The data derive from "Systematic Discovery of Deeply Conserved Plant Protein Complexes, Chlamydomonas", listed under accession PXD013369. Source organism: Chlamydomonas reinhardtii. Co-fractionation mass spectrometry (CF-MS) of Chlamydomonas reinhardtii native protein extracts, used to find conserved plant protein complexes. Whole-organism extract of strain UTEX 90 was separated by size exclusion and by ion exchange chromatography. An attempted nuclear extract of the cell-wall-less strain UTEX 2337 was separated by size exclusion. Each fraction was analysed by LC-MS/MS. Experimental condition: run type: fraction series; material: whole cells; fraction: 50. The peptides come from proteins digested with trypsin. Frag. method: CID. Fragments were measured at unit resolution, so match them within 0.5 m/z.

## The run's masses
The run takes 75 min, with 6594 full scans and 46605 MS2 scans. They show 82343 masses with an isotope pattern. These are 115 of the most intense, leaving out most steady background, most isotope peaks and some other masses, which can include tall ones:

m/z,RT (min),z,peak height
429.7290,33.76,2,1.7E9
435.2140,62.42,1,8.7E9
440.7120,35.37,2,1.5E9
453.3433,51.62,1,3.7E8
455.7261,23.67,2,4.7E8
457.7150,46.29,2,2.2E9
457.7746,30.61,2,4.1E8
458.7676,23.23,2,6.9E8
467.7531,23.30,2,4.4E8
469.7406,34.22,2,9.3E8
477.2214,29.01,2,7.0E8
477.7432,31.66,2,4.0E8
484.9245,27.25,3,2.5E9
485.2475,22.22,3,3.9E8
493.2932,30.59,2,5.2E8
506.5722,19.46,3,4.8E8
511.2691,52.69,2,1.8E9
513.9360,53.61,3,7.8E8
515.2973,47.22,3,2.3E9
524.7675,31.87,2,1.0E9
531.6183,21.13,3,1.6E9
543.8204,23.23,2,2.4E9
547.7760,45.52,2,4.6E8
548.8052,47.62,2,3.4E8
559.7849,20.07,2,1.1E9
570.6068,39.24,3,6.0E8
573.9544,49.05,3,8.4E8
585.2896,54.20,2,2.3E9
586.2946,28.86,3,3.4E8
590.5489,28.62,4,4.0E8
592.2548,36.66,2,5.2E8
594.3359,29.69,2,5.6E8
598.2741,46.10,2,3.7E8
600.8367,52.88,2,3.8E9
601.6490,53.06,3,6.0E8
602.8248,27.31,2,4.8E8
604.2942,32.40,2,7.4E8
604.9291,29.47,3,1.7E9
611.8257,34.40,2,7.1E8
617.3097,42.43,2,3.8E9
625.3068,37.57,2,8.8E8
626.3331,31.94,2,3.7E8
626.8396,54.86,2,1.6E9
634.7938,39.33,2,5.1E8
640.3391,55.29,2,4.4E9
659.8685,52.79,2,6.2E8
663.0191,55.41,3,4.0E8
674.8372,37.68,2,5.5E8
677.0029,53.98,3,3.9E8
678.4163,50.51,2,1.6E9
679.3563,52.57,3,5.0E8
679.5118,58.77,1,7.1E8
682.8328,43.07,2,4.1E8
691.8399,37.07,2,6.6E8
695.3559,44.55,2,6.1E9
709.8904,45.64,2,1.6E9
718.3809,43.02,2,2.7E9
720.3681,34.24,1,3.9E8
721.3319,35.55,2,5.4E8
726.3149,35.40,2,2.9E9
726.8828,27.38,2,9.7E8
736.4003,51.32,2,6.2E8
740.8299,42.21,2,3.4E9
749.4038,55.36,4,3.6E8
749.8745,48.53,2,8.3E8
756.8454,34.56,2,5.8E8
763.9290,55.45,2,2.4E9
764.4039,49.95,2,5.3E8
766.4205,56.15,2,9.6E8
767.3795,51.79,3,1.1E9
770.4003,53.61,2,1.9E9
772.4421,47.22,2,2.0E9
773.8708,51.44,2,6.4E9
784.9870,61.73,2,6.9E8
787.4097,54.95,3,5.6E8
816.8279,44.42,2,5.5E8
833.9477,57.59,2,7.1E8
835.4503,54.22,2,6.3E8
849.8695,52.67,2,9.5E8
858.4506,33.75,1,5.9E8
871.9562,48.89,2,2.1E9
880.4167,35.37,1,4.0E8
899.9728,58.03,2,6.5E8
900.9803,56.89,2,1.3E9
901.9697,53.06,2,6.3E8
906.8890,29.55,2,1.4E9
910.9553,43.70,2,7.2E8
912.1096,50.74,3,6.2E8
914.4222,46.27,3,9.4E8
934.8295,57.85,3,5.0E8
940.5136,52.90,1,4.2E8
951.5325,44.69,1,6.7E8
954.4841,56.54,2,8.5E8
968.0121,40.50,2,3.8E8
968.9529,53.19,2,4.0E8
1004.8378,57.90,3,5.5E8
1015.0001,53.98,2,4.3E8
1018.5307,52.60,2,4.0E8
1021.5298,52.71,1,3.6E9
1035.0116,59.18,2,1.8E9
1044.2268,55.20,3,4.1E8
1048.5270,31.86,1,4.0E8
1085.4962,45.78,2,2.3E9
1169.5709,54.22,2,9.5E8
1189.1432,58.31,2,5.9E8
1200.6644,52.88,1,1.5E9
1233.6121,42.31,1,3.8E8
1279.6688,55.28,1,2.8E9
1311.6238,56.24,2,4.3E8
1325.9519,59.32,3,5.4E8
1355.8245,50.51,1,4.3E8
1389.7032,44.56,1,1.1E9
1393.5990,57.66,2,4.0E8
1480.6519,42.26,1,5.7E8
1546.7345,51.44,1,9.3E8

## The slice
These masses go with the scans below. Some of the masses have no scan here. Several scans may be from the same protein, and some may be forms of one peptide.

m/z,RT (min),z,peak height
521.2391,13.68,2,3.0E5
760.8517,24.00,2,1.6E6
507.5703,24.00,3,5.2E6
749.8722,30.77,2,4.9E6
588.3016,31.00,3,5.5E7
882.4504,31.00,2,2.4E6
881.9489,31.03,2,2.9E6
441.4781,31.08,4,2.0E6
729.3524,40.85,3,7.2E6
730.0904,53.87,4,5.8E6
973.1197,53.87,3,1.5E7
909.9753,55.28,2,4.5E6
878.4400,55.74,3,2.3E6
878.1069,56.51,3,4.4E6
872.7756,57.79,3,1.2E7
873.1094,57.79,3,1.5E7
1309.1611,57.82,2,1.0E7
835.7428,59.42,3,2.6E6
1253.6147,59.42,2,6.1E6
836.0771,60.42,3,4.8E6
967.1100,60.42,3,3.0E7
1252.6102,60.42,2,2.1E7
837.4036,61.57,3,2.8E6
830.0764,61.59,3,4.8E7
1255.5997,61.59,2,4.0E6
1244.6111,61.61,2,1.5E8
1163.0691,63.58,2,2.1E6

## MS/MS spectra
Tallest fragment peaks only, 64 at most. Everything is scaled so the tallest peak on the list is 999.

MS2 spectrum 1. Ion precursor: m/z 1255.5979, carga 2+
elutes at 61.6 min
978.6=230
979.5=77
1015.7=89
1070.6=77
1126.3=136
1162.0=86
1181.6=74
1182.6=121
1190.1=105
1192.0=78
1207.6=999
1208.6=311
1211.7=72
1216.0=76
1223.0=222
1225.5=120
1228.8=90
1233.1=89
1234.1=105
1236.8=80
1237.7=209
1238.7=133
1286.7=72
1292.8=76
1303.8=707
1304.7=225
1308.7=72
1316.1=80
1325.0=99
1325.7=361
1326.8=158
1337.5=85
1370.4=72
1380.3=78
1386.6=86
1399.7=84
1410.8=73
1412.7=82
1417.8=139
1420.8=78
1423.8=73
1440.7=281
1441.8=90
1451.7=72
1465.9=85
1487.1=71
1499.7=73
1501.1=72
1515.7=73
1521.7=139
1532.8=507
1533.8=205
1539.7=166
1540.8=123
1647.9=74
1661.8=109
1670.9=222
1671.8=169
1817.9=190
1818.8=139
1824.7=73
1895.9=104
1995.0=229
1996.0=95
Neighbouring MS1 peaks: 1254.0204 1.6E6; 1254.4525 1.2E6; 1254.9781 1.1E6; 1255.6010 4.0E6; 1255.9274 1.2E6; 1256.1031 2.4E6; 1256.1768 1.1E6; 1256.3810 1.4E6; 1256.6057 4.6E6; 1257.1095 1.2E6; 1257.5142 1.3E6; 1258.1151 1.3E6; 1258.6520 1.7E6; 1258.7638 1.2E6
Annotation: 978.6 = y8, 1303.8 = y11, 1440.7 = y12, 1539.7 = y13, 1670.9 = y14, 1817.9 = y15, 1015.7 = y17^2+, 1190.1 = y20^2+, 1070.6 = b9, 1207.6 = b10, 1417.8 = b12, 1532.8 = b13, 1661.8 = b14, 1824.7 = b15, 1895.9 = b16, 1995.0 = b17, 1423.8 = y12-NH3, 1399.7 = b12-H2O, 1515.7 = b13-NH3, 979.5 = y8 13C, 1208.6 = b10 13C, 1304.7 = y11 13C, 1441.8 = y12 13C, 1533.8 = b13 13C, 1540.8 = y13 13C, 1671.8 = y14 13C, 1818.8 = y15 13C, 1996.0 = b17 13C
Call: MGYEVLFMVDPIDEYAVQQLK and a sodium ion in place of a proton (+21.982 Da), position not fixed by the fragments [90%]

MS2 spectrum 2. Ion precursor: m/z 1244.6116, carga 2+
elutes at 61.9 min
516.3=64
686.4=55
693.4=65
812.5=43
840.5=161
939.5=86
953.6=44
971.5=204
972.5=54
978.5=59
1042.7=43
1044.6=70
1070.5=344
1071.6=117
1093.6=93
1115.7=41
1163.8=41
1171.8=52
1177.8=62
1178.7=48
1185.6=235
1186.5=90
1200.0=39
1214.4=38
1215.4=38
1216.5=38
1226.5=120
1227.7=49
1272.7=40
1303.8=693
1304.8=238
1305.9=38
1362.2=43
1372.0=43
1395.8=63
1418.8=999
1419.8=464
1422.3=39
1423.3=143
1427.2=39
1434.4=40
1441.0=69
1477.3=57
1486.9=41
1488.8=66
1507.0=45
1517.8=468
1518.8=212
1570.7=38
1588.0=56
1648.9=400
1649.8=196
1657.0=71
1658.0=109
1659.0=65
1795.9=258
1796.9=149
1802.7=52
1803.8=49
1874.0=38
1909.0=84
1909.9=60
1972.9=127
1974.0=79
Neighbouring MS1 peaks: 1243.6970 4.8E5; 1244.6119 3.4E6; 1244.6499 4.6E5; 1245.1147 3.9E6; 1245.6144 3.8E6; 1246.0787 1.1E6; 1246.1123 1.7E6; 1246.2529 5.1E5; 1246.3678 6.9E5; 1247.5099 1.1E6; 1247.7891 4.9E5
Relative to scan 1, the neutral mass is about 21.97 Da lighter. Shared peaks include scan 1's b9, y8 and y11. Shifted by that mass: scan 1's b10 to 1185.6, b12 to 1395.8, b15 to 1802.7, b16 to 1874.0, b17 to 1972.9.
Annotation: 516.3 = y4, 686.4 = y6, 978.5 = y8, 1093.6 = y9, 1303.8 = y11, 1418.8 = y12, 1517.8 = y13, 1648.9 = y14, 1795.9 = y15, 1909.0 = y16, 693.4 = b6, 840.5 = b7, 971.5 = b8, 1070.5 = b9, 1185.6 = b10, 1395.8 = b12, 1802.7 = b15, 1874.0 = b16, 1972.9 = b17, 953.6 = b8-H2O, 812.5 = a7, 1042.7 = a9, 972.5 = b8 13C, 1071.6 = b9 13C, 1186.5 = b10 13C, 1304.8 = y11 13C, 1419.8 = y12 13C, 1518.8 = y13 13C, 1649.8 = y14 13C, 1796.9 = y15 13C, 1803.8 = b15 13C, 1909.9 = y16 13C, 1974.0 = b17 13C
Call: MGYEVLFMVDPIDEYAVQQLK [99%]

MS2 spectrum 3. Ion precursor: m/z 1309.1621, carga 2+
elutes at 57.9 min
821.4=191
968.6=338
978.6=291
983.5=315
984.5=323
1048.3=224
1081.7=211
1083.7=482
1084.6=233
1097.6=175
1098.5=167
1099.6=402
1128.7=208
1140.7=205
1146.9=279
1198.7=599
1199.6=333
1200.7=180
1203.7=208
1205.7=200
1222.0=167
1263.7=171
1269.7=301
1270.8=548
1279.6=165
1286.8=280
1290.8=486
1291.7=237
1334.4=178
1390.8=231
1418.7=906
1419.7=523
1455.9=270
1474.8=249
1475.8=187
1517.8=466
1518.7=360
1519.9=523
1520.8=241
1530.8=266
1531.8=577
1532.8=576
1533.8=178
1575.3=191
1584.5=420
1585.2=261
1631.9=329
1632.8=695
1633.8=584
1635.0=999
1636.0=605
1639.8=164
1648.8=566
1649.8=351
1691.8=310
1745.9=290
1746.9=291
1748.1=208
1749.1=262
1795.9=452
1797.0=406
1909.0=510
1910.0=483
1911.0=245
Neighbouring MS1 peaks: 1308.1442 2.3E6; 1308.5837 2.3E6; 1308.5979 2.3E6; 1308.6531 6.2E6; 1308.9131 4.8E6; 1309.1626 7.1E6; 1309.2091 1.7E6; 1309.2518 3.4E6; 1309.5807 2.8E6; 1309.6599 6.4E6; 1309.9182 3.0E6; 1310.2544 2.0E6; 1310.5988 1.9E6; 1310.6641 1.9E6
Annotation: 978.6 = y8, 1418.7 = y12, 1517.8 = y13, 1648.8 = y14, 1795.9 = y15, 1909.0 = y16, 821.4 = b7, 968.6 = b8, 1099.6 = b9, 1198.7 = b10, 1081.7 = b9-H2O, 1199.6 = b10 13C, 1419.7 = y12 13C, 1518.7 = y13 13C, 1649.8 = y14 13C, 1797.0 = y15 13C, 1910.0 = y16 13C
Call: KMGYEVLFMVDPIDEYAVQQLK as its M+1 isotope [90%]

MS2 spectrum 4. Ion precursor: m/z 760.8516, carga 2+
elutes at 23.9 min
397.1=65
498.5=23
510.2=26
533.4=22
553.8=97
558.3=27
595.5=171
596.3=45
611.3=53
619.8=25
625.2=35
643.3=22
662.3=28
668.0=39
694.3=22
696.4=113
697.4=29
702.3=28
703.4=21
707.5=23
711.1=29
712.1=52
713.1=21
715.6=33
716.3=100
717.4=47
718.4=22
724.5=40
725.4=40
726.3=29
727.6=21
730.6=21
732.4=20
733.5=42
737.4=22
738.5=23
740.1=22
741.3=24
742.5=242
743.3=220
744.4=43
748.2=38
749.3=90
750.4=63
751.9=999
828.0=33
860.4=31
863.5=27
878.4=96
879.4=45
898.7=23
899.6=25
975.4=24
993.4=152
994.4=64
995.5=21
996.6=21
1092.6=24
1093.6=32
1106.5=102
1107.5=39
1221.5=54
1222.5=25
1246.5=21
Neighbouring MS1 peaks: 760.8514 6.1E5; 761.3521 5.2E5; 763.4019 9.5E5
Annotation: 533.4 = y4, 662.3 = y5, 749.3 = y6, 878.4 = y7, 993.4 = y8, 1106.5 = y9, 553.8 = y9^2+, 1221.5 = y10, 611.3 = y10^2+, 696.4 = y12^2+, 643.3 = b6, 1246.5 = b11, 732.4 = y6-NH3, 860.4 = y7-H2O, 975.4 = y8-H2O, 397.1 = b4-H2O, 510.2 = b5-H2O, 625.2 = b6-H2O, 751.9 = prec-H2O^2+, 879.4 = y7 13C, 994.4 = y8 13C, 1107.5 = y9 13C, 1222.5 = y10 13C
Call: EGLDLDESEEEKK [99%]

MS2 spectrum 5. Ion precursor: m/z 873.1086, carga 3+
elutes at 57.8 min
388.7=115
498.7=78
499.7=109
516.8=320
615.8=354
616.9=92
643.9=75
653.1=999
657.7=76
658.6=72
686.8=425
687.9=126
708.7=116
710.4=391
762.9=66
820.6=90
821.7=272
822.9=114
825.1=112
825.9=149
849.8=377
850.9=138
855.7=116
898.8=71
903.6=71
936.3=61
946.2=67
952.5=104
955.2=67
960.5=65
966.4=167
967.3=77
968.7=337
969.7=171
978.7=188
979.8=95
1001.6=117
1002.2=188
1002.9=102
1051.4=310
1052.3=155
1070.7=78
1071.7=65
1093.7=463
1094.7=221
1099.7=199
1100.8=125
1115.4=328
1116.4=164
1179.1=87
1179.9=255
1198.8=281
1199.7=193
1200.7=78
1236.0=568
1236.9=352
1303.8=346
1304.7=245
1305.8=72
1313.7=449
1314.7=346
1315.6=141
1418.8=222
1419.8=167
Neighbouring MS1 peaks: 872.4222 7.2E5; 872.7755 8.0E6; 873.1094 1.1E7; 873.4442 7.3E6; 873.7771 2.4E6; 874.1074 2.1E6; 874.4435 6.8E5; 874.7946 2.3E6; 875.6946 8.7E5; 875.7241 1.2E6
Annotation: 615.8 = y5, 686.8 = y6, 849.8 = y7, 978.7 = y8, 1093.7 = y9, 1303.8 = y11, 1418.8 = y12, 825.1 = y14^2+, 898.8 = y15^2+, 955.2 = y16^2+, 708.7 = b6, 821.7 = b7, 968.7 = b8, 1099.7 = b9, 1198.8 = b10, 1313.7 = b11, 657.7 = b11^2+, 762.9 = b13^2+, 966.4 = b16^2+, 1001.6 = b17^2+, 1051.4 = b18^2+, 1115.4 = b19^2+, 1236.0 = b21^2+, 946.2 = y16-H2O^2+, 1179.1 = y20^2+ or b20^2+, 616.9 = y5 13C, 687.9 = y6 13C, 822.9 = b7 13C, 850.9 = y7 13C, 969.7 = b8 13C, 979.8 = y8 13C, 1094.7 = y9 13C, 1100.8 = b9 13C, 1199.7 = b10 13C, 1304.7 = y11 13C, 1314.7 = b11 13C, 1419.8 = y12 13C
Call: KMGYEVLFMVDPIDEYAVQQLK as its M+1 isotope [98%]

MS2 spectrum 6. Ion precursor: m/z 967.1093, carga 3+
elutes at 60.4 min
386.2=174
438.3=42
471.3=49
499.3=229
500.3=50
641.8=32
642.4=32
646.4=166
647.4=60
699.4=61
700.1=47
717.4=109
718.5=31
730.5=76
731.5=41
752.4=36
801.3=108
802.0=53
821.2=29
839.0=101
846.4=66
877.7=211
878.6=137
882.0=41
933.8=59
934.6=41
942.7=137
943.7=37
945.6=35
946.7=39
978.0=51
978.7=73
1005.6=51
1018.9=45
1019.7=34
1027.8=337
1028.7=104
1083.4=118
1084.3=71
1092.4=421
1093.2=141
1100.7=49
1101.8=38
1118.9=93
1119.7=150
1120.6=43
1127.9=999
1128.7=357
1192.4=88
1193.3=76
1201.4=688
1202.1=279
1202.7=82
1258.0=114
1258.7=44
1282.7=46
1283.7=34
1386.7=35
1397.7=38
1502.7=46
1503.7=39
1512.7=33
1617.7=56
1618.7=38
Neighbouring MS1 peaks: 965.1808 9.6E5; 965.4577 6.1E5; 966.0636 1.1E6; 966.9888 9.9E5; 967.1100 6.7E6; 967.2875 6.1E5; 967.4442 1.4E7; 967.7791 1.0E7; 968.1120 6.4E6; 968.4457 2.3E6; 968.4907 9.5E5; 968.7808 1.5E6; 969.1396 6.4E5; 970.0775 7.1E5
Annotation: 438.3 = y4, 730.5 = y6, 1005.6 = y8, 1119.7 = y9, 1282.7 = y10, 1397.7 = y11, 1512.7 = y12, 821.2 = y13^2+, 942.7 = y15^2+, 978.0 = y16^2+, 1027.8 = y17^2+, 1092.4 = y18^2+, 1127.9 = y19^2+, 1201.4 = y20^2+, 801.3 = y20^3+, 1258.0 = y21^2+, 839.0 = y21^3+, 386.2 = b3, 499.3 = b4, 646.4 = b5, 717.4 = b6, 846.4 = b7, 945.6 = b8, 1502.7 = b13, 1617.7 = b14, 1118.9 = y19-H2O^2+, 471.3 = a4, 877.7 = y7 or y14^2+, 1083.4 = y18-H2O^2+ or y18-NH3^2+, 1192.4 = y20-H2O^2+ or y20-NH3^2+, 500.3 = b4 13C, 647.4 = b5 13C, 718.5 = b6 13C, 731.5 = y6 13C, 1120.6 = y9 13C, 1283.7 = y10 13C, 1503.7 = b13 13C, 1618.7 = b14 13C
Call: C[Pyro-carbamidomethyl]LELFAEVAENKDDYNKFYESFGK [70%]

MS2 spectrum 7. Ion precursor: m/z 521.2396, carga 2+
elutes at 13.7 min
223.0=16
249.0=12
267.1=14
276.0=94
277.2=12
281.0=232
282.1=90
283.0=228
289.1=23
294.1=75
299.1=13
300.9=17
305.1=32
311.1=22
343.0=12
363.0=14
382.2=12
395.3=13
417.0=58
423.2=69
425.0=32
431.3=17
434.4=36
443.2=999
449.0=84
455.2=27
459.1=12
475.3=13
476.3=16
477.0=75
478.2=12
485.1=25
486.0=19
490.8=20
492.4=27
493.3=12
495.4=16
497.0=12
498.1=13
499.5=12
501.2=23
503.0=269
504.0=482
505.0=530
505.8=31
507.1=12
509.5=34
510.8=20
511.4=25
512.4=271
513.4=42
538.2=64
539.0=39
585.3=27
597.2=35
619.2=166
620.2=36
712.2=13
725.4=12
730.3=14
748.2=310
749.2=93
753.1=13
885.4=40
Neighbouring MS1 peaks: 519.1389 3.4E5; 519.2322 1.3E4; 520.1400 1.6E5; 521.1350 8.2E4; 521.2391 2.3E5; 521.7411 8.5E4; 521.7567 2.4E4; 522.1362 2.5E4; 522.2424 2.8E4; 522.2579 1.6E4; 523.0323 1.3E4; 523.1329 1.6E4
Annotation: 289.1 = y2, 417.0 = y3, 504.0 = y4, 619.2 = y5, 748.2 = y6, 885.4 = y7, 443.2 = y7^2+, 294.1 = b3, 423.2 = b4, 538.2 = b5, 276.0 = b3-H2O, 597.2 = a6, 512.4 = prec-H2O^2+, 620.2 = y5 13C, 749.2 = y6 13C
Call: GVHEDSQNR [99%]

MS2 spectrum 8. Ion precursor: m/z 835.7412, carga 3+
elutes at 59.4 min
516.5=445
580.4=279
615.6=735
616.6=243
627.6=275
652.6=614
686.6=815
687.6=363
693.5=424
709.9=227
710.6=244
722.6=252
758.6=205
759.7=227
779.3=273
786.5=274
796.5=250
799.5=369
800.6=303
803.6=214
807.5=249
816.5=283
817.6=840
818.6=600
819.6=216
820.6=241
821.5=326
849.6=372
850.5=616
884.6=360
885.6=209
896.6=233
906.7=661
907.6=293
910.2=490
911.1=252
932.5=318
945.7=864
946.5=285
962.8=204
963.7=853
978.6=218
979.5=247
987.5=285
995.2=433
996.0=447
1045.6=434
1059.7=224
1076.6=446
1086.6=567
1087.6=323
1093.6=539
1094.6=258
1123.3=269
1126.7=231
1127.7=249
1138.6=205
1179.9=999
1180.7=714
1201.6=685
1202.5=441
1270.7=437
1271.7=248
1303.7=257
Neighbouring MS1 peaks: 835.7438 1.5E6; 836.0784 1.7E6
Annotation: 516.5 = y4, 615.6 = y5, 686.6 = y6, 849.6 = y7, 978.6 = y8, 1093.6 = y9, 1303.7 = y11, 652.6 = y11^2+, 709.9 = y12^2+, 759.7 = y13^2+, 906.7 = y15^2+, 580.4 = b5, 693.5 = b6, 987.5 = b8, 1086.6 = b9, 1201.6 = b10, 910.2 = b15^2+, 945.7 = b16^2+, 995.2 = b17^2+, 1123.3 = b19^2+, 1179.9 = b20^2+, 616.6 = y5 13C, 687.6 = y6 13C, 1087.6 = b9 13C, 1094.6 = y9 13C, 1202.5 = b10 13C
Call: MGYEVLFM[Oxidation]VDPIDEYAVQQLK as its M+1 isotope [98%]

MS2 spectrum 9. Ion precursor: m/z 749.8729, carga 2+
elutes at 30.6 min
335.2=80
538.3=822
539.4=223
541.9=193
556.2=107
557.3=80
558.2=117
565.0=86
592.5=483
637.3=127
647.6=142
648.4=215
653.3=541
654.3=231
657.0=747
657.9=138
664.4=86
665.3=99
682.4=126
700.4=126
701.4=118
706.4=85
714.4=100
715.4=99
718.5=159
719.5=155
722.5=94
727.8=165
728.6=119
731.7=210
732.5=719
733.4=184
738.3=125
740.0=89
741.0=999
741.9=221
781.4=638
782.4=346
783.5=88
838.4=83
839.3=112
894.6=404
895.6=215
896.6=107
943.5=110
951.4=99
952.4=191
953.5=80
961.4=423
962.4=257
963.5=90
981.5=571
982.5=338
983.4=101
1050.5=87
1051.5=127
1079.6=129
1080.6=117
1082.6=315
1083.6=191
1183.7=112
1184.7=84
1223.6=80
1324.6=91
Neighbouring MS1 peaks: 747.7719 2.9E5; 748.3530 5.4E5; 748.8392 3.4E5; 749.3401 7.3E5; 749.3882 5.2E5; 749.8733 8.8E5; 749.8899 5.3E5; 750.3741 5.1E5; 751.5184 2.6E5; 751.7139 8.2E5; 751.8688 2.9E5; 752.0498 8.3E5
Annotation: 538.3 = y4, 653.3 = y5, 781.4 = y6, 894.6 = y7, 981.5 = y8, 1082.6 = y9, 541.9 = y9^2+, 1183.7 = y10, 592.5 = y10^2+, 657.0 = y11^2+, 961.4 = b9, 1223.6 = b11, 1324.6 = b12, 943.5 = b9-H2O, 741.0 = prec-H2O^2+, 539.4 = y4 13C, 654.3 = y5 13C, 782.4 = y6 13C, 895.6 = y7 13C, 962.4 = b9 13C, 982.5 = y8 13C, 1083.6 = y9 13C, 1184.7 = y10 13C
Call: GEETTSLKDYVTR [99%]

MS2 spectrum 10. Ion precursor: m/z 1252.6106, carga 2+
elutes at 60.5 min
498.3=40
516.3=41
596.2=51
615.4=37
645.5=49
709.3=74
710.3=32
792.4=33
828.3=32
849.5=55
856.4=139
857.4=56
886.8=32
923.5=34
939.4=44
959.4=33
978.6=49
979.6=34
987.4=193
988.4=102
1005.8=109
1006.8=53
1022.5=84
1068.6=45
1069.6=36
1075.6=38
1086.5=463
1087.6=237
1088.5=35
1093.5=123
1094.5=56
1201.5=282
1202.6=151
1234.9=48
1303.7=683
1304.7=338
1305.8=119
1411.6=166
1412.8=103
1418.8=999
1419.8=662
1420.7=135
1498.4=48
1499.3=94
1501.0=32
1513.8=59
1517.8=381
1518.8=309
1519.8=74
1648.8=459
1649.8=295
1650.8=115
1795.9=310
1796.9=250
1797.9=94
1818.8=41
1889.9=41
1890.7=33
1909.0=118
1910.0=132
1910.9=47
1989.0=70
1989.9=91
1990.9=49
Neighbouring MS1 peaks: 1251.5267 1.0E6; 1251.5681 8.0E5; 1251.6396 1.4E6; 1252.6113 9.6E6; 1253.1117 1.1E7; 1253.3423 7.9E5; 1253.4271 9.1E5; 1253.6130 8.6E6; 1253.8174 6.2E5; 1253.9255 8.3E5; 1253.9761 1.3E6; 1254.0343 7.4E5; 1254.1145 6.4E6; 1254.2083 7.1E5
Against scan 2, the neutral mass is about 16.00 Da heavier. Shared peaks include that scan's y8, y9, y11, y12, y13, y14, y15 and y16. Shifted by that mass: that scan's b6 to 709.3, b7 to 856.4, b8 to 987.4, b9 to 1086.5, b10 to 1201.5.
Annotation: 516.3 = y4, 615.4 = y5, 849.5 = y7, 978.6 = y8, 1093.5 = y9, 1303.7 = y11, 1418.8 = y12, 1517.8 = y13, 1648.8 = y14, 1795.9 = y15, 1909.0 = y16, 596.2 = b5, 709.3 = b6, 856.4 = b7, 987.4 = b8, 1086.5 = b9, 1201.5 = b10, 1411.6 = b12, 1818.8 = b15, 1889.9 = b16, 1989.0 = b17, 498.3 = y4-H2O, 1075.6 = y9-H2O, 1068.6 = b9-H2O, 828.3 = a7, 959.4 = a8, 710.3 = b6 13C, 857.4 = b7 13C, 979.6 = y8 13C, 988.4 = b8 13C, 1069.6 = b9-H2O 13C, 1087.6 = b9 13C, 1094.5 = y9 13C, 1202.6 = b10 13C, 1304.7 = y11 13C, 1412.8 = b12 13C, 1419.8 = y12 13C, 1518.8 = y13 13C, 1649.8 = y14 13C, 1796.9 = y15 13C, 1890.7 = b16 13C, 1910.0 = y16 13C, 1989.9 = b17 13C
Call: M[Oxidation]GYEVLFMVDPIDEYAVQQLK [99%]

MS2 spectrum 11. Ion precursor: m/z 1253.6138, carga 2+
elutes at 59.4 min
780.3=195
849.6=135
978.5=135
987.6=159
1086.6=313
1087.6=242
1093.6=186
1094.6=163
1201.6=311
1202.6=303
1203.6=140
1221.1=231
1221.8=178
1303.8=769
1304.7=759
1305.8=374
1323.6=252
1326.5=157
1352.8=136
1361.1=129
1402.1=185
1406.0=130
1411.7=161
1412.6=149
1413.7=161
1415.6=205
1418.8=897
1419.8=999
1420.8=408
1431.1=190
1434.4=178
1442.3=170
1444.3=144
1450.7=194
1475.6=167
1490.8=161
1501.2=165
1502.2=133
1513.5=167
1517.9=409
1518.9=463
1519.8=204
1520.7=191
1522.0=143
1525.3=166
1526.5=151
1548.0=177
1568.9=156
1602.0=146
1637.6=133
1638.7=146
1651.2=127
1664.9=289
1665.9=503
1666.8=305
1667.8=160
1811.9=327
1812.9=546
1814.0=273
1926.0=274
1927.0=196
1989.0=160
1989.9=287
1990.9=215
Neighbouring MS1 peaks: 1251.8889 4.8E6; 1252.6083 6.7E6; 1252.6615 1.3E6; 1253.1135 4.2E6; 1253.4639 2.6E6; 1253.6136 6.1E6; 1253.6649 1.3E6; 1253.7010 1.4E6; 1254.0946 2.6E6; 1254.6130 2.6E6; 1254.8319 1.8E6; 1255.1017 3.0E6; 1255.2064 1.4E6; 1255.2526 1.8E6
Annotation: 849.6 = y7, 978.5 = y8, 1093.6 = y9, 1303.8 = y11, 1418.8 = y12, 1517.9 = y13, 1664.9 = y14, 1811.9 = y15, 987.6 = b8, 1086.6 = b9, 1201.6 = b10, 1411.7 = b12, 1989.0 = b17, 1087.6 = b9 13C, 1094.6 = y9 13C, 1304.7 = y11 13C, 1412.6 = b12 13C, 1419.8 = y12 13C, 1518.9 = y13 13C
Call: MGYEVLFM[Oxidation]VDPIDEYAVQQLK as its M+2 isotope [90%]

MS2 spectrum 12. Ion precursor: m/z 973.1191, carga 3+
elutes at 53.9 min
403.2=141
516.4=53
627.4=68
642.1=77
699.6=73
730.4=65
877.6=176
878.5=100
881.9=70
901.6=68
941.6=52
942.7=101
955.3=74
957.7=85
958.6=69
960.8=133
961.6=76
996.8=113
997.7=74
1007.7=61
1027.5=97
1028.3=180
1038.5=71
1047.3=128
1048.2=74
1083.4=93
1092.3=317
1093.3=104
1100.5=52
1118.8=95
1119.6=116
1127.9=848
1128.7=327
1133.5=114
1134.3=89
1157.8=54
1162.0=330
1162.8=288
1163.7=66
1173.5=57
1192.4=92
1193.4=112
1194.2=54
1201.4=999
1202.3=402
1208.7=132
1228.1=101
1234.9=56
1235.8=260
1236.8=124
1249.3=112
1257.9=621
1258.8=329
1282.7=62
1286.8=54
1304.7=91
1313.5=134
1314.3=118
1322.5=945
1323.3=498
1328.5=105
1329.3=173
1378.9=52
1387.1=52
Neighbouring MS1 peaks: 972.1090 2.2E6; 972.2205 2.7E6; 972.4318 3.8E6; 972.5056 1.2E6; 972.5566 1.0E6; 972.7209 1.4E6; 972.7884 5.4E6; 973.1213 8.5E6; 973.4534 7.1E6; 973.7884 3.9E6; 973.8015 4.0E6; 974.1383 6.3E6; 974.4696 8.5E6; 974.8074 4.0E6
Annotation: 730.4 = y6, 877.6 = y7, 1119.6 = y9, 1282.7 = y10, 642.1 = y10^2+, 699.6 = y11^2+, 942.7 = y15^2+, 1027.5 = y17^2+, 1092.3 = y18^2+, 1127.9 = y19^2+, 1201.4 = y20^2+, 1257.9 = y21^2+, 1322.5 = y22^2+, 881.9 = y22^3+, 1378.9 = y23^2+, 403.2 = b3, 516.4 = b4, 1118.8 = y19-H2O^2+, 1313.5 = y22-H2O^2+, 878.5 = y7 13C
Call: C[Carbamidomethyl]LELFAEVAENKDDYNKFYESFGK as its M+1 isotope [90%]; alternatively C[Carbamidomethyl]LELFAEVAEN[Deamidated]KDDYNKFYESFGK [10%]
The 1 Da shift has two readings: isotope or deamidation.

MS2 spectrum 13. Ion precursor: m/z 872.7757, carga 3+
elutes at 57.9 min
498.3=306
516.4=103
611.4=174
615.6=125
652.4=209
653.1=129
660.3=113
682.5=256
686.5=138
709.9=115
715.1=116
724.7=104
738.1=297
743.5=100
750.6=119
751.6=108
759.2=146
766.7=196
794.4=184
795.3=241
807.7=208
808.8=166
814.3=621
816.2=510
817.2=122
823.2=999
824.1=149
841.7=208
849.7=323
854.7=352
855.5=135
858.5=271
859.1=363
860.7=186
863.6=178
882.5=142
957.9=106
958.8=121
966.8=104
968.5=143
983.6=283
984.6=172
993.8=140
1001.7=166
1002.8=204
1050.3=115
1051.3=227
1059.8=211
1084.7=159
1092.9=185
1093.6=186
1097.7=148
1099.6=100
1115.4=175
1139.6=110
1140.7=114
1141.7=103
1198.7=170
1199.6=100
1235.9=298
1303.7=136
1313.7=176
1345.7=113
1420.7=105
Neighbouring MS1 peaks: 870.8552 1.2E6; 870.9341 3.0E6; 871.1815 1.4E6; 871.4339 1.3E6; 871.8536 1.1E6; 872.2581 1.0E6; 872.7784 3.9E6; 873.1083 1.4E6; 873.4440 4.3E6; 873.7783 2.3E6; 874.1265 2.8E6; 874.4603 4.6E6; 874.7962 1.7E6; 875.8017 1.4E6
Compared with scan 2, this peptide measures about 128.10 Da heavier. Shared peaks include scan 2's y4, y6, y9 and y11. Moved by the same mass: that scan's b7 to 968.5 (b8 here), b8 to 1099.6 (b9 here), b9 to 1198.7 (b10 here), b10 to 1313.7 (b11 here).
Annotation: 516.4 = y4, 686.5 = y6, 849.7 = y7, 1093.6 = y9, 1303.7 = y11, 652.4 = y11^2+, 709.9 = y12^2+, 759.2 = y13^2+, 968.5 = b8, 1099.6 = b9, 1198.7 = b10, 1313.7 = b11, 1001.7 = b17^2+, 1051.3 = b18^2+, 1115.4 = b19^2+, 498.3 = y4-H2O, 1235.9 = b21^2+ or y21-H2O^2+, 1199.6 = b10 13C
Call: KMGYEVLFMVDPIDEYAVQQLK [99%]

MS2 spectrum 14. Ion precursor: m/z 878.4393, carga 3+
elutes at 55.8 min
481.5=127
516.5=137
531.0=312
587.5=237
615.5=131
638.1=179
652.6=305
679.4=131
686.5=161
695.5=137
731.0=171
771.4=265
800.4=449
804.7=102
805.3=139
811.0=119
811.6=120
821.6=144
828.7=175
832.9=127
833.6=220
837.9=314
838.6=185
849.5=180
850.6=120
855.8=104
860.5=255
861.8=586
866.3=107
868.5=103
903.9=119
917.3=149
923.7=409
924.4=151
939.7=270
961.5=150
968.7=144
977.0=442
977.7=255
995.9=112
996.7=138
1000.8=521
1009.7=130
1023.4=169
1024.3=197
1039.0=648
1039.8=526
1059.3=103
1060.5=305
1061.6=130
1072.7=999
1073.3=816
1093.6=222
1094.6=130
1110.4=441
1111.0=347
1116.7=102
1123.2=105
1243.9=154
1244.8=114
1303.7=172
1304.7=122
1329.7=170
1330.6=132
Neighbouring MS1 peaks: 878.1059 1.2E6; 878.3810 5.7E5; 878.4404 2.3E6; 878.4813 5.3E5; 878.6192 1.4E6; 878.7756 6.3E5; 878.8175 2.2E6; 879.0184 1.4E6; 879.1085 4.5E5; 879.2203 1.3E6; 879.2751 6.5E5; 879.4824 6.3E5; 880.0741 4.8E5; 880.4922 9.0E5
Annotation: 516.5 = y4, 615.5 = y5, 686.5 = y6, 849.5 = y7, 1093.6 = y9, 1303.7 = y11, 652.6 = y11^2+, 832.9 = y14^2+, 968.7 = b8, 1329.7 = b11, 1009.7 = b17^2+, 1059.3 = b18^2+, 1123.2 = b19^2+, 961.5 = y8-NH3, 1243.9 = b21^2+ or y21-H2O^2+, 850.6 = y7 13C, 1094.6 = y9 13C, 1304.7 = y11 13C, 1330.6 = b11 13C
Call: KMGYEVLFM[Oxidation]VDPIDEYAVQQLK as its M+1 isotope [85%]

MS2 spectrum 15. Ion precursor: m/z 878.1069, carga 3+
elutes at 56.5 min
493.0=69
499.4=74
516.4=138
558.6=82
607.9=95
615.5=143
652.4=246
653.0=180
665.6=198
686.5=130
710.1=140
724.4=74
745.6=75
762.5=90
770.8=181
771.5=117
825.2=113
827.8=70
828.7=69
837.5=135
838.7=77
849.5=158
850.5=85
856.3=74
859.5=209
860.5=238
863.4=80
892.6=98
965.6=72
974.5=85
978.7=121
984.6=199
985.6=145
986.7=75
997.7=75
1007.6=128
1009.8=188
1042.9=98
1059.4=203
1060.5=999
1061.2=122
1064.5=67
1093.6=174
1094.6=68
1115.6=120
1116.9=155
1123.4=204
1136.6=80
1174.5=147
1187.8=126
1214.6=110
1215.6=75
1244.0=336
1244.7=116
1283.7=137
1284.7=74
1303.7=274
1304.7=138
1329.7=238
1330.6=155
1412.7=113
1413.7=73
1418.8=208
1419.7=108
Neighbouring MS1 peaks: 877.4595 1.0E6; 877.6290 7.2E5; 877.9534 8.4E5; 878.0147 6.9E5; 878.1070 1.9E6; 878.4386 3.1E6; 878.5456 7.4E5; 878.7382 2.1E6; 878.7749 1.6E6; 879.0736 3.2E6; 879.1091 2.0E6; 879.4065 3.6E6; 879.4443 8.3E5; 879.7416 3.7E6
Against scan 13, this peptide measures about 15.99 Da heavier. The peaks in common include that scan's y4, y6, y7, y9, y11, y11^2+ and y12^2+. Shifted by that mass, divided by the ion's charge: that scan's b8 to 984.6, b9 to 1115.6, b10 to 1214.6, b11 to 1329.7, b17^2+ to 1009.8.
Annotation: 516.4 = y4, 615.5 = y5, 686.5 = y6, 849.5 = y7, 978.7 = y8, 1093.6 = y9, 1303.7 = y11, 652.4 = y11^2+, 1418.8 = y12, 710.1 = y12^2+, 825.2 = y14^2+, 724.4 = b6, 837.5 = b7, 984.6 = b8, 493.0 = b8^2+, 1115.6 = b9, 558.6 = b9^2+, 1214.6 = b10, 607.9 = b10^2+, 1329.7 = b11, 665.6 = b11^2+, 892.6 = b15^2+, 1009.8 = b17^2+, 1123.4 = b19^2+, 1244.0 = b21^2+, 1060.5 = y18-H2O^2+ or y18-NH3^2+, 838.7 = b7 13C, 850.5 = y7 13C, 985.6 = b8 13C, 1094.6 = y9 13C, 1215.6 = b10 13C, 1304.7 = y11 13C, 1330.6 = b11 13C, 1419.7 = y12 13C
Call: KM[Oxidation]GYEVLFMVDPIDEYAVQQLK [99%]

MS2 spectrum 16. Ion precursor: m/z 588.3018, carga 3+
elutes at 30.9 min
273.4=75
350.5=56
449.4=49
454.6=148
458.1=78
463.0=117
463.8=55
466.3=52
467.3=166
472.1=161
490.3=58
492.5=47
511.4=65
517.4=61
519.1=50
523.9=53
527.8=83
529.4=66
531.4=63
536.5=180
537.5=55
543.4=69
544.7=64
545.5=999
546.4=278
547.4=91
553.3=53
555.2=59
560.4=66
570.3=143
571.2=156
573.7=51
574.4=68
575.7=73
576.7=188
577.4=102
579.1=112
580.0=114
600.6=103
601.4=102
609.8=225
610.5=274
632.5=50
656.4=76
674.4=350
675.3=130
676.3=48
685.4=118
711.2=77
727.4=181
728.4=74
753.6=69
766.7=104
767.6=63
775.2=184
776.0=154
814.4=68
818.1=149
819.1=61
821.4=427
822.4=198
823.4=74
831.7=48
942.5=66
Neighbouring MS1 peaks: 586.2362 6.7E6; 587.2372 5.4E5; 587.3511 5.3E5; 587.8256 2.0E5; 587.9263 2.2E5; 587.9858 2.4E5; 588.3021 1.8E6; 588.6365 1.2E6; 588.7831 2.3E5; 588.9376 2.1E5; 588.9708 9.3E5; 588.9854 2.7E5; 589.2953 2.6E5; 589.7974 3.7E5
Annotation: 674.4 = y5, 821.4 = y6, 543.4 = b4, 727.4 = b6, 814.4 = b7, 942.5 = b8, 472.1 = b8^2+, 609.8 = b10^2+, 536.5 = b9-H2O^2+ or y13^3+, 545.5 = y4 or b9^2+, 728.4 = b6 13C, 822.4 = y6 13C
Call: RKEELASQFEPLC[Carbamidomethyl]R [99%]

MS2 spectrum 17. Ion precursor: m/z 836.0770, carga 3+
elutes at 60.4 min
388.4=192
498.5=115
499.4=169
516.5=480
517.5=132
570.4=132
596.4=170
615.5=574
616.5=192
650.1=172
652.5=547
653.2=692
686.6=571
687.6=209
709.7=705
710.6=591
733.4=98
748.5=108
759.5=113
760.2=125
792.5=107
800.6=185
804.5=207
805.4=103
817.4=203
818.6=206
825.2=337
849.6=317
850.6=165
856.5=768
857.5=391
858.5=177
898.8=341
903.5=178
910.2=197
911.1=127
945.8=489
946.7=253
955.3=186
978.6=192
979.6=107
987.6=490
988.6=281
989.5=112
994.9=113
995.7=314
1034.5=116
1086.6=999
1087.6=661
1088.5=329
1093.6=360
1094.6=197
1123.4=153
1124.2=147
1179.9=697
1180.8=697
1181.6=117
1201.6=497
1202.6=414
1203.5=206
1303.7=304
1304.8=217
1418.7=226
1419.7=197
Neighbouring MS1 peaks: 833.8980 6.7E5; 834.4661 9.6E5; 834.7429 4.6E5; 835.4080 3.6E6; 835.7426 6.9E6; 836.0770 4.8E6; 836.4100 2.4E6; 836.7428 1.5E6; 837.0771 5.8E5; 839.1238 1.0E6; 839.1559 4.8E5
Annotation: 388.4 = y3, 516.5 = y4, 615.5 = y5, 686.6 = y6, 849.6 = y7, 978.6 = y8, 1093.6 = y9, 1303.7 = y11, 652.5 = y11^2+, 1418.7 = y12, 759.5 = y13^2+, 825.2 = y14^2+, 898.8 = y15^2+, 955.3 = y16^2+, 596.4 = b5, 856.5 = b7, 987.6 = b8, 1086.6 = b9, 1201.6 = b10, 650.1 = b11^2+, 910.2 = b15^2+, 945.8 = b16^2+, 1123.4 = b19^2+, 1179.9 = b20^2+, 498.5 = y4-H2O, 499.4 = y4-NH3, 517.5 = y4 13C, 616.5 = y5 13C, 687.6 = y6 13C, 850.6 = y7 13C, 857.5 = b7 13C, 979.6 = y8 13C, 988.6 = b8 13C, 1087.6 = b9 13C, 1094.6 = y9 13C, 1202.6 = b10 13C, 1304.8 = y11 13C, 1419.7 = y12 13C
Call: M[Oxidation]GYEVLFMVDPIDEYAVQQLK as its M+2 isotope [98%]

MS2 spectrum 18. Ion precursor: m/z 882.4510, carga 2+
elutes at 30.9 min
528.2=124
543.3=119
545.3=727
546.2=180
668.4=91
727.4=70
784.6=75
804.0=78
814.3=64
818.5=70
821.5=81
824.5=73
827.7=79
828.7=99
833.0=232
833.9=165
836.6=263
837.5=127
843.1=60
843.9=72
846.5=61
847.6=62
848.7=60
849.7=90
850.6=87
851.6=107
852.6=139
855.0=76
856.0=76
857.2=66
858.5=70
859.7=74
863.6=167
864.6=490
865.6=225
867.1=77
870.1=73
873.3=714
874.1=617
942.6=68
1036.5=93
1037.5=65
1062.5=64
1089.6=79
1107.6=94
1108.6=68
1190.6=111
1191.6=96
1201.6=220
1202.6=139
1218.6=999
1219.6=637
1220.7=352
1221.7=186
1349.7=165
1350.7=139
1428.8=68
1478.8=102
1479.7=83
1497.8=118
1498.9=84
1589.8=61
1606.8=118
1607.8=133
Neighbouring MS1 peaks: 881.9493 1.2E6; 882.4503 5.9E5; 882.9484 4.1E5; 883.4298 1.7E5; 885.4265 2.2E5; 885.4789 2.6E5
Annotation: 545.3 = y4, 821.5 = y6, 1036.5 = y8, 1107.6 = y9, 1220.7 = y10, 1349.7 = y11, 1478.8 = y12, 1606.8 = y13, 804.0 = y13^2+, 543.3 = b4, 727.4 = b6, 814.3 = b7, 942.6 = b8, 1089.6 = b9, 1218.6 = b10, 1428.8 = b12, 528.2 = y4-NH3, 1589.8 = y13-NH3, 1201.6 = b10-NH3, 1190.6 = a10, 873.3 = prec-H2O^2+, 546.2 = y4 13C, 1037.5 = y8 13C, 1108.6 = y9 13C, 1219.6 = b10 13C, 1221.7 = y10 13C, 1350.7 = y11 13C, 1479.7 = y12 13C, 1607.8 = y13 13C
Call: RKEELASQFEPLC[Carbamidomethyl]R as its M+1 isotope [99%]

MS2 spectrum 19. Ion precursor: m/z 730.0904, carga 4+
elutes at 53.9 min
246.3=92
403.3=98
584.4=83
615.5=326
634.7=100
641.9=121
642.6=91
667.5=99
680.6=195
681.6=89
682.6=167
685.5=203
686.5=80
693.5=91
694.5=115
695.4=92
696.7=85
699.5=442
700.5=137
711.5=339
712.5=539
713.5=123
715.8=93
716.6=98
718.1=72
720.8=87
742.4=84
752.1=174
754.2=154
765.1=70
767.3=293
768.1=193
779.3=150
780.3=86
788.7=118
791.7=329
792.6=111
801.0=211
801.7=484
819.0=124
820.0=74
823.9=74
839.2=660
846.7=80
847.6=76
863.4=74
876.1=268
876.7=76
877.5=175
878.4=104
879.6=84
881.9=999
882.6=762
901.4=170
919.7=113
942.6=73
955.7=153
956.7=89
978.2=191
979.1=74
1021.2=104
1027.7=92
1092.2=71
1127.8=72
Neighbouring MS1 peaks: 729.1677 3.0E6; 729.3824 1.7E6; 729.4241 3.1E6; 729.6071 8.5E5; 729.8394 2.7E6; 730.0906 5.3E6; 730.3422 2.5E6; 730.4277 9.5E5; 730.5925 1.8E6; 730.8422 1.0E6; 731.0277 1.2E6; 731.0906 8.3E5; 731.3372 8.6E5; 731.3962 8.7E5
Annotation: 877.5 = y7, 641.9 = y10^2+, 699.5 = y11^2+, 942.6 = y15^2+, 978.2 = y16^2+, 1027.7 = y17^2+, 685.5 = y17^3+, 1092.2 = y18^2+, 1127.8 = y19^2+, 839.2 = y21^3+, 881.9 = y22^3+, 919.7 = y23^3+, 403.3 = b3, 863.4 = b7, 878.4 = y7 13C
Call: C[Carbamidomethyl]LELFAEVAENKDDYNKFYESFGK as its M+1 isotope [90%]; alternatively C[Carbamidomethyl]LELFAEVAEN[Deamidated]KDDYNKFYESFGK [5%]
The 1 Da shift has two readings: isotope or deamidation.

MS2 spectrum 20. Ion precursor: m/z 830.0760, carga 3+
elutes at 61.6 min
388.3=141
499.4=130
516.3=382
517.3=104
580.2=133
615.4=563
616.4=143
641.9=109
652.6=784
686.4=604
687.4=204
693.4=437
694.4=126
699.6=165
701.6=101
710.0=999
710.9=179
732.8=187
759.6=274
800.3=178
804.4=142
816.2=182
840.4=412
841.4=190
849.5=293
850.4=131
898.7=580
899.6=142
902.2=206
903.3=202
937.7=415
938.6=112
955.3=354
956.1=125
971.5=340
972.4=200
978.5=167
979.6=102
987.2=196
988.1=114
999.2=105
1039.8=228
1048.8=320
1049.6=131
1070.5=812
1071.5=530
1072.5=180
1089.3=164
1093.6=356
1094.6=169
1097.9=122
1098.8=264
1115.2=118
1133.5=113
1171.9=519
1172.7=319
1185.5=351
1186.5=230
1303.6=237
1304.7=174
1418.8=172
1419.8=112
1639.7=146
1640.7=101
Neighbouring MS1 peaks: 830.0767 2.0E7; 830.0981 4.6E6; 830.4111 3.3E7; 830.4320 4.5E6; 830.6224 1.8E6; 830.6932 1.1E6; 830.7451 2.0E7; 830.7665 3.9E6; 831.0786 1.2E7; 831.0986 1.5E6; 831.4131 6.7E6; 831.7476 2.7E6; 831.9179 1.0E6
The same neutral mass as scan 2, in a different charge state and at about the same time. Shared peaks include that scan's b9, b10, y4, y6, y8, y9, y11 and y12.
Annotation: 388.3 = y3, 516.3 = y4, 615.4 = y5, 686.4 = y6, 849.5 = y7, 978.5 = y8, 1093.6 = y9, 1303.6 = y11, 652.6 = y11^2+, 1418.8 = y12, 710.0 = y12^2+, 759.6 = y13^2+, 898.7 = y15^2+, 955.3 = y16^2+, 580.2 = b5, 693.4 = b6, 840.4 = b7, 971.5 = b8, 1070.5 = b9, 1185.5 = b10, 641.9 = b11^2+, 1639.7 = b14, 902.2 = b15^2+, 937.7 = b16^2+, 987.2 = b17^2+, 1115.2 = b19^2+, 1171.9 = b20^2+, 499.4 = y4-NH3, 517.3 = y4 13C, 616.4 = y5 13C, 687.4 = y6 13C, 694.4 = b6 13C, 841.4 = b7 13C, 850.4 = y7 13C, 972.4 = b8 13C, 979.6 = y8 13C, 1071.5 = b9 13C, 1094.6 = y9 13C, 1186.5 = b10 13C, 1304.7 = y11 13C, 1419.8 = y12 13C, 1640.7 = b14 13C
Call: MGYEVLFMVDPIDEYAVQQLK [99%]

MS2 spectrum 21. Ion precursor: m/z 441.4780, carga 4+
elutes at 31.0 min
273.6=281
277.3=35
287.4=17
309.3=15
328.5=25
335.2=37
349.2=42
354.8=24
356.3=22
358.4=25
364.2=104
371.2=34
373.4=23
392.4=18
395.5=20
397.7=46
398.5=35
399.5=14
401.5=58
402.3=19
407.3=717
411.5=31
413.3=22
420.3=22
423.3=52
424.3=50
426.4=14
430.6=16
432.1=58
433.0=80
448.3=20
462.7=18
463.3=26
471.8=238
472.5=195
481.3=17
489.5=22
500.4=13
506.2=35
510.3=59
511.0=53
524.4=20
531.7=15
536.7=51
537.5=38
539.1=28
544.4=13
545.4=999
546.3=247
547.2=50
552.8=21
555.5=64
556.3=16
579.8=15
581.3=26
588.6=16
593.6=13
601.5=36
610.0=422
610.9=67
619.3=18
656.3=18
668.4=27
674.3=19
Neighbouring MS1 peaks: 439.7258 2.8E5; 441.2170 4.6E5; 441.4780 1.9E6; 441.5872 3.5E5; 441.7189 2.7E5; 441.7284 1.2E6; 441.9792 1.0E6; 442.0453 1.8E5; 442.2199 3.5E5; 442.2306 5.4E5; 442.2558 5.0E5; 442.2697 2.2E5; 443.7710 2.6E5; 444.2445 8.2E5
Annotation: 335.2 = y2, 273.6 = y4^2+, 471.8 = b8^2+, 610.0 = b10^2+, 364.2 = b6^2+ or b9^3+, 407.3 = b10^3+ or b7^2+, 545.4 = y4 or b9^2+
Call: RKEELASQFEPLC[Carbamidomethyl]R [99%]

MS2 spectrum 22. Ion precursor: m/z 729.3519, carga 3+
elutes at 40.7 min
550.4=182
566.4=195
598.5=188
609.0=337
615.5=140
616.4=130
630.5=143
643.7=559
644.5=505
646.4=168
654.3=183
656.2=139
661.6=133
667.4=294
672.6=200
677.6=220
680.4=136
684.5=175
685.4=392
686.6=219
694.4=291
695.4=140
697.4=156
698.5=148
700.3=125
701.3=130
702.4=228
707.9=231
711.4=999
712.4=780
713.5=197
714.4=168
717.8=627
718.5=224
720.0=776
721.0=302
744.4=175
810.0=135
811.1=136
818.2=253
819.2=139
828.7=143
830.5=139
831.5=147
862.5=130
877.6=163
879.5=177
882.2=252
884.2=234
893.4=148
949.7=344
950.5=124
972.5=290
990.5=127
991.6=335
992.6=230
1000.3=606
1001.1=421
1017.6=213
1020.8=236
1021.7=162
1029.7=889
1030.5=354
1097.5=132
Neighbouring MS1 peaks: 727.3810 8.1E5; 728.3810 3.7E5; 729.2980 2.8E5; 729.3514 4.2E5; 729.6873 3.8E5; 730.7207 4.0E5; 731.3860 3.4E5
Annotation: 654.3 = y5, 598.5 = y10^2+, 828.7 = y14^2+, 949.7 = y16^2+, 1029.7 = y17^2+, 862.5 = b7, 991.6 = b8, 882.2 = b15^2+, 992.6 = b8 13C
Call: KC[Carbamidomethyl]LELFAEVAENKDDYNK [99%]

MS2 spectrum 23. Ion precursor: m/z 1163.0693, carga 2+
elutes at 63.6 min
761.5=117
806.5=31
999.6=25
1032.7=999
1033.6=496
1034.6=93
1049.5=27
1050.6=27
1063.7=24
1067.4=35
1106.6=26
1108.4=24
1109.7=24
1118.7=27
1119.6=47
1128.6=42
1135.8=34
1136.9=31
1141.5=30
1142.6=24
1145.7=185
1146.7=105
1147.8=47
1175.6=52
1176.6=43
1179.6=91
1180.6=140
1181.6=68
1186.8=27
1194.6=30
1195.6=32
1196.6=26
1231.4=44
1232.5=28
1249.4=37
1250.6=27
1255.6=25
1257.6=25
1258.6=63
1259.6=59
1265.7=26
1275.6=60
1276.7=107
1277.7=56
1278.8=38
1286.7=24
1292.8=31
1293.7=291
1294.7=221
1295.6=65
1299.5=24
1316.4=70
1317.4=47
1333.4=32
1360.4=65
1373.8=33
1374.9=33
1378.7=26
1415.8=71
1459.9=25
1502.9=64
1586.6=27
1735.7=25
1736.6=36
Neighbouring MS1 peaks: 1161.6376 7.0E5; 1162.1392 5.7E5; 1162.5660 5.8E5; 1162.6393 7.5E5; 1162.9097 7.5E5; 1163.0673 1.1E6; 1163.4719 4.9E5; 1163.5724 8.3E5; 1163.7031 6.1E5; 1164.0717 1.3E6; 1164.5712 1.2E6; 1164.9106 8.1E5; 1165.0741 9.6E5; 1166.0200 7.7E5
Annotation: 806.5 = y6, 1032.7 = y8, 1145.7 = y9, 1373.8 = y11, 1502.9 = y12, 1067.4 = b9, 1180.6 = b10, 1293.7 = b11, 1049.5 = b9-H2O, 1050.6 = b9-NH3, 1275.6 = b11-H2O, 1276.7 = b11-NH3, 1265.7 = a11, 1033.6 = y8 13C, 1146.7 = y9 13C, 1181.6 = b10 13C, 1277.7 = b11-NH3 13C, 1294.7 = b11 13C, 1374.9 = y11 13C
Call: VFIMDNCEDLIPEWLNFVK [90%]

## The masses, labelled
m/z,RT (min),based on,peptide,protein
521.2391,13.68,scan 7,GVHEDSQNR,Histidine kinase/HSP90-like ATPase domain-containing protein (A8J1U1)
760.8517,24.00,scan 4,EGLDLDESEEEKK,Histidine kinase/HSP90-like ATPase domain-containing protein (A8J1U1)
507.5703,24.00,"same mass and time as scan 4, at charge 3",EGLDLDESEEEKK,Histidine kinase/HSP90-like ATPase domain-containing protein (A8J1U1)
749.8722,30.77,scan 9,GEETTSLKDYVTR,Histidine kinase/HSP90-like ATPase domain-containing protein (A8J1U1)
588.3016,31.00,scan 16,RKEELASQFEPLC[Carbamidomethyl]R,Histidine kinase/HSP90-like ATPase domain-containing protein (A8J1U1)
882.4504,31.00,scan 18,RKEELASQFEPLC[Carbamidomethyl]R as its M+1 isotope,Histidine kinase/HSP90-like ATPase domain-containing protein (A8J1U1)
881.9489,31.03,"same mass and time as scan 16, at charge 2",RKEELASQFEPLC[Carbamidomethyl]R,Histidine kinase/HSP90-like ATPase domain-containing protein (A8J1U1)
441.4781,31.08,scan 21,RKEELASQFEPLC[Carbamidomethyl]R,Histidine kinase/HSP90-like ATPase domain-containing protein (A8J1U1)
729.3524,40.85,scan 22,KC[Carbamidomethyl]LELFAEVAENKDDYNK,Histidine kinase/HSP90-like ATPase domain-containing protein (A8J1U1)
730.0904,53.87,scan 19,C[Carbamidomethyl]LELFAEVAENKDDYNKFYESFGK as its M+1 isotope,Histidine kinase/HSP90-like ATPase domain-containing protein (A8J1U1)
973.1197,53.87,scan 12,C[Carbamidomethyl]LELFAEVAENKDDYNKFYESFGK as its M+1 isotope,Histidine kinase/HSP90-like ATPase domain-containing protein (A8J1U1)
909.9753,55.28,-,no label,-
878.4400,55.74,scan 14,KMGYEVLFM[Oxidation]VDPIDEYAVQQLK as its M+1 isotope,Histidine kinase/HSP90-like ATPase domain-containing protein (A8J1U1)
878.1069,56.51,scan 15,KM[Oxidation]GYEVLFMVDPIDEYAVQQLK,Histidine kinase/HSP90-like ATPase domain-containing protein (A8J1U1)
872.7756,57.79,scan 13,KMGYEVLFMVDPIDEYAVQQLK,Histidine kinase/HSP90-like ATPase domain-containing protein (A8J1U1)
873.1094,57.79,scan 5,KMGYEVLFMVDPIDEYAVQQLK as its M+1 isotope,Histidine kinase/HSP90-like ATPase domain-containing protein (A8J1U1)
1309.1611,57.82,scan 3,KMGYEVLFMVDPIDEYAVQQLK as its M+1 isotope,Histidine kinase/HSP90-like ATPase domain-containing protein (A8J1U1)
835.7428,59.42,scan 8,MGYEVLFM[Oxidation]VDPIDEYAVQQLK as its M+1 isotope,Histidine kinase/HSP90-like ATPase domain-containing protein (A8J1U1)
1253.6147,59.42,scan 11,MGYEVLFM[Oxidation]VDPIDEYAVQQLK as its M+2 isotope,Histidine kinase/HSP90-like ATPase domain-containing protein (A8J1U1)
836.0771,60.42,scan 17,M[Oxidation]GYEVLFMVDPIDEYAVQQLK as its M+2 isotope,Histidine kinase/HSP90-like ATPase domain-containing protein (A8J1U1)
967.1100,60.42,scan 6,C[Pyro-carbamidomethyl]LELFAEVAENKDDYNKFYESFGK (uncertain),"Histidine kinase/HSP90-like ATPase domain-containing protein (A8J1U1), if the peptide is right"
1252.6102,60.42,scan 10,M[Oxidation]GYEVLFMVDPIDEYAVQQLK,Histidine kinase/HSP90-like ATPase domain-containing protein (A8J1U1)
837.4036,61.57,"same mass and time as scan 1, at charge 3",MGYEVLFMVDPIDEYAVQQLK + a sodium ion in place of a proton (+21.982 Da) (site open),Histidine kinase/HSP90-like ATPase domain-containing protein (A8J1U1)
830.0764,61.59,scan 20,MGYEVLFMVDPIDEYAVQQLK,Histidine kinase/HSP90-like ATPase domain-containing protein (A8J1U1)
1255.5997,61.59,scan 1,"MGYEVLFMVDPIDEYAVQQLK, carrying a sodium ion in place of a proton (+21.982 Da) at an undetermined site",Histidine kinase/HSP90-like ATPase domain-containing protein (A8J1U1)
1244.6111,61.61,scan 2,MGYEVLFMVDPIDEYAVQQLK,Histidine kinase/HSP90-like ATPase domain-containing protein (A8J1U1)
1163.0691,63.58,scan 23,VFIMDNCEDLIPEWLNFVK,Histidine kinase/HSP90-like ATPase domain-containing protein (A8J1U1)

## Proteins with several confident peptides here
- Scans 1, 2, 3, 4, 5, 7, 8, 9, 10, 11, 12, 13, 14, 15, 16, 17, 18, 19, 20, 21, 22 and 23: 9 peptides of Histidine kinase/HSP90-like ATPase domain-containing protein (CHLRE_09g386750v5, A8J1U1). These scans cover residues 341-359, 392-416, 421-429, 444-456, 486-507 and 520-546 of its 705 residues. Scan 6 may belong here too.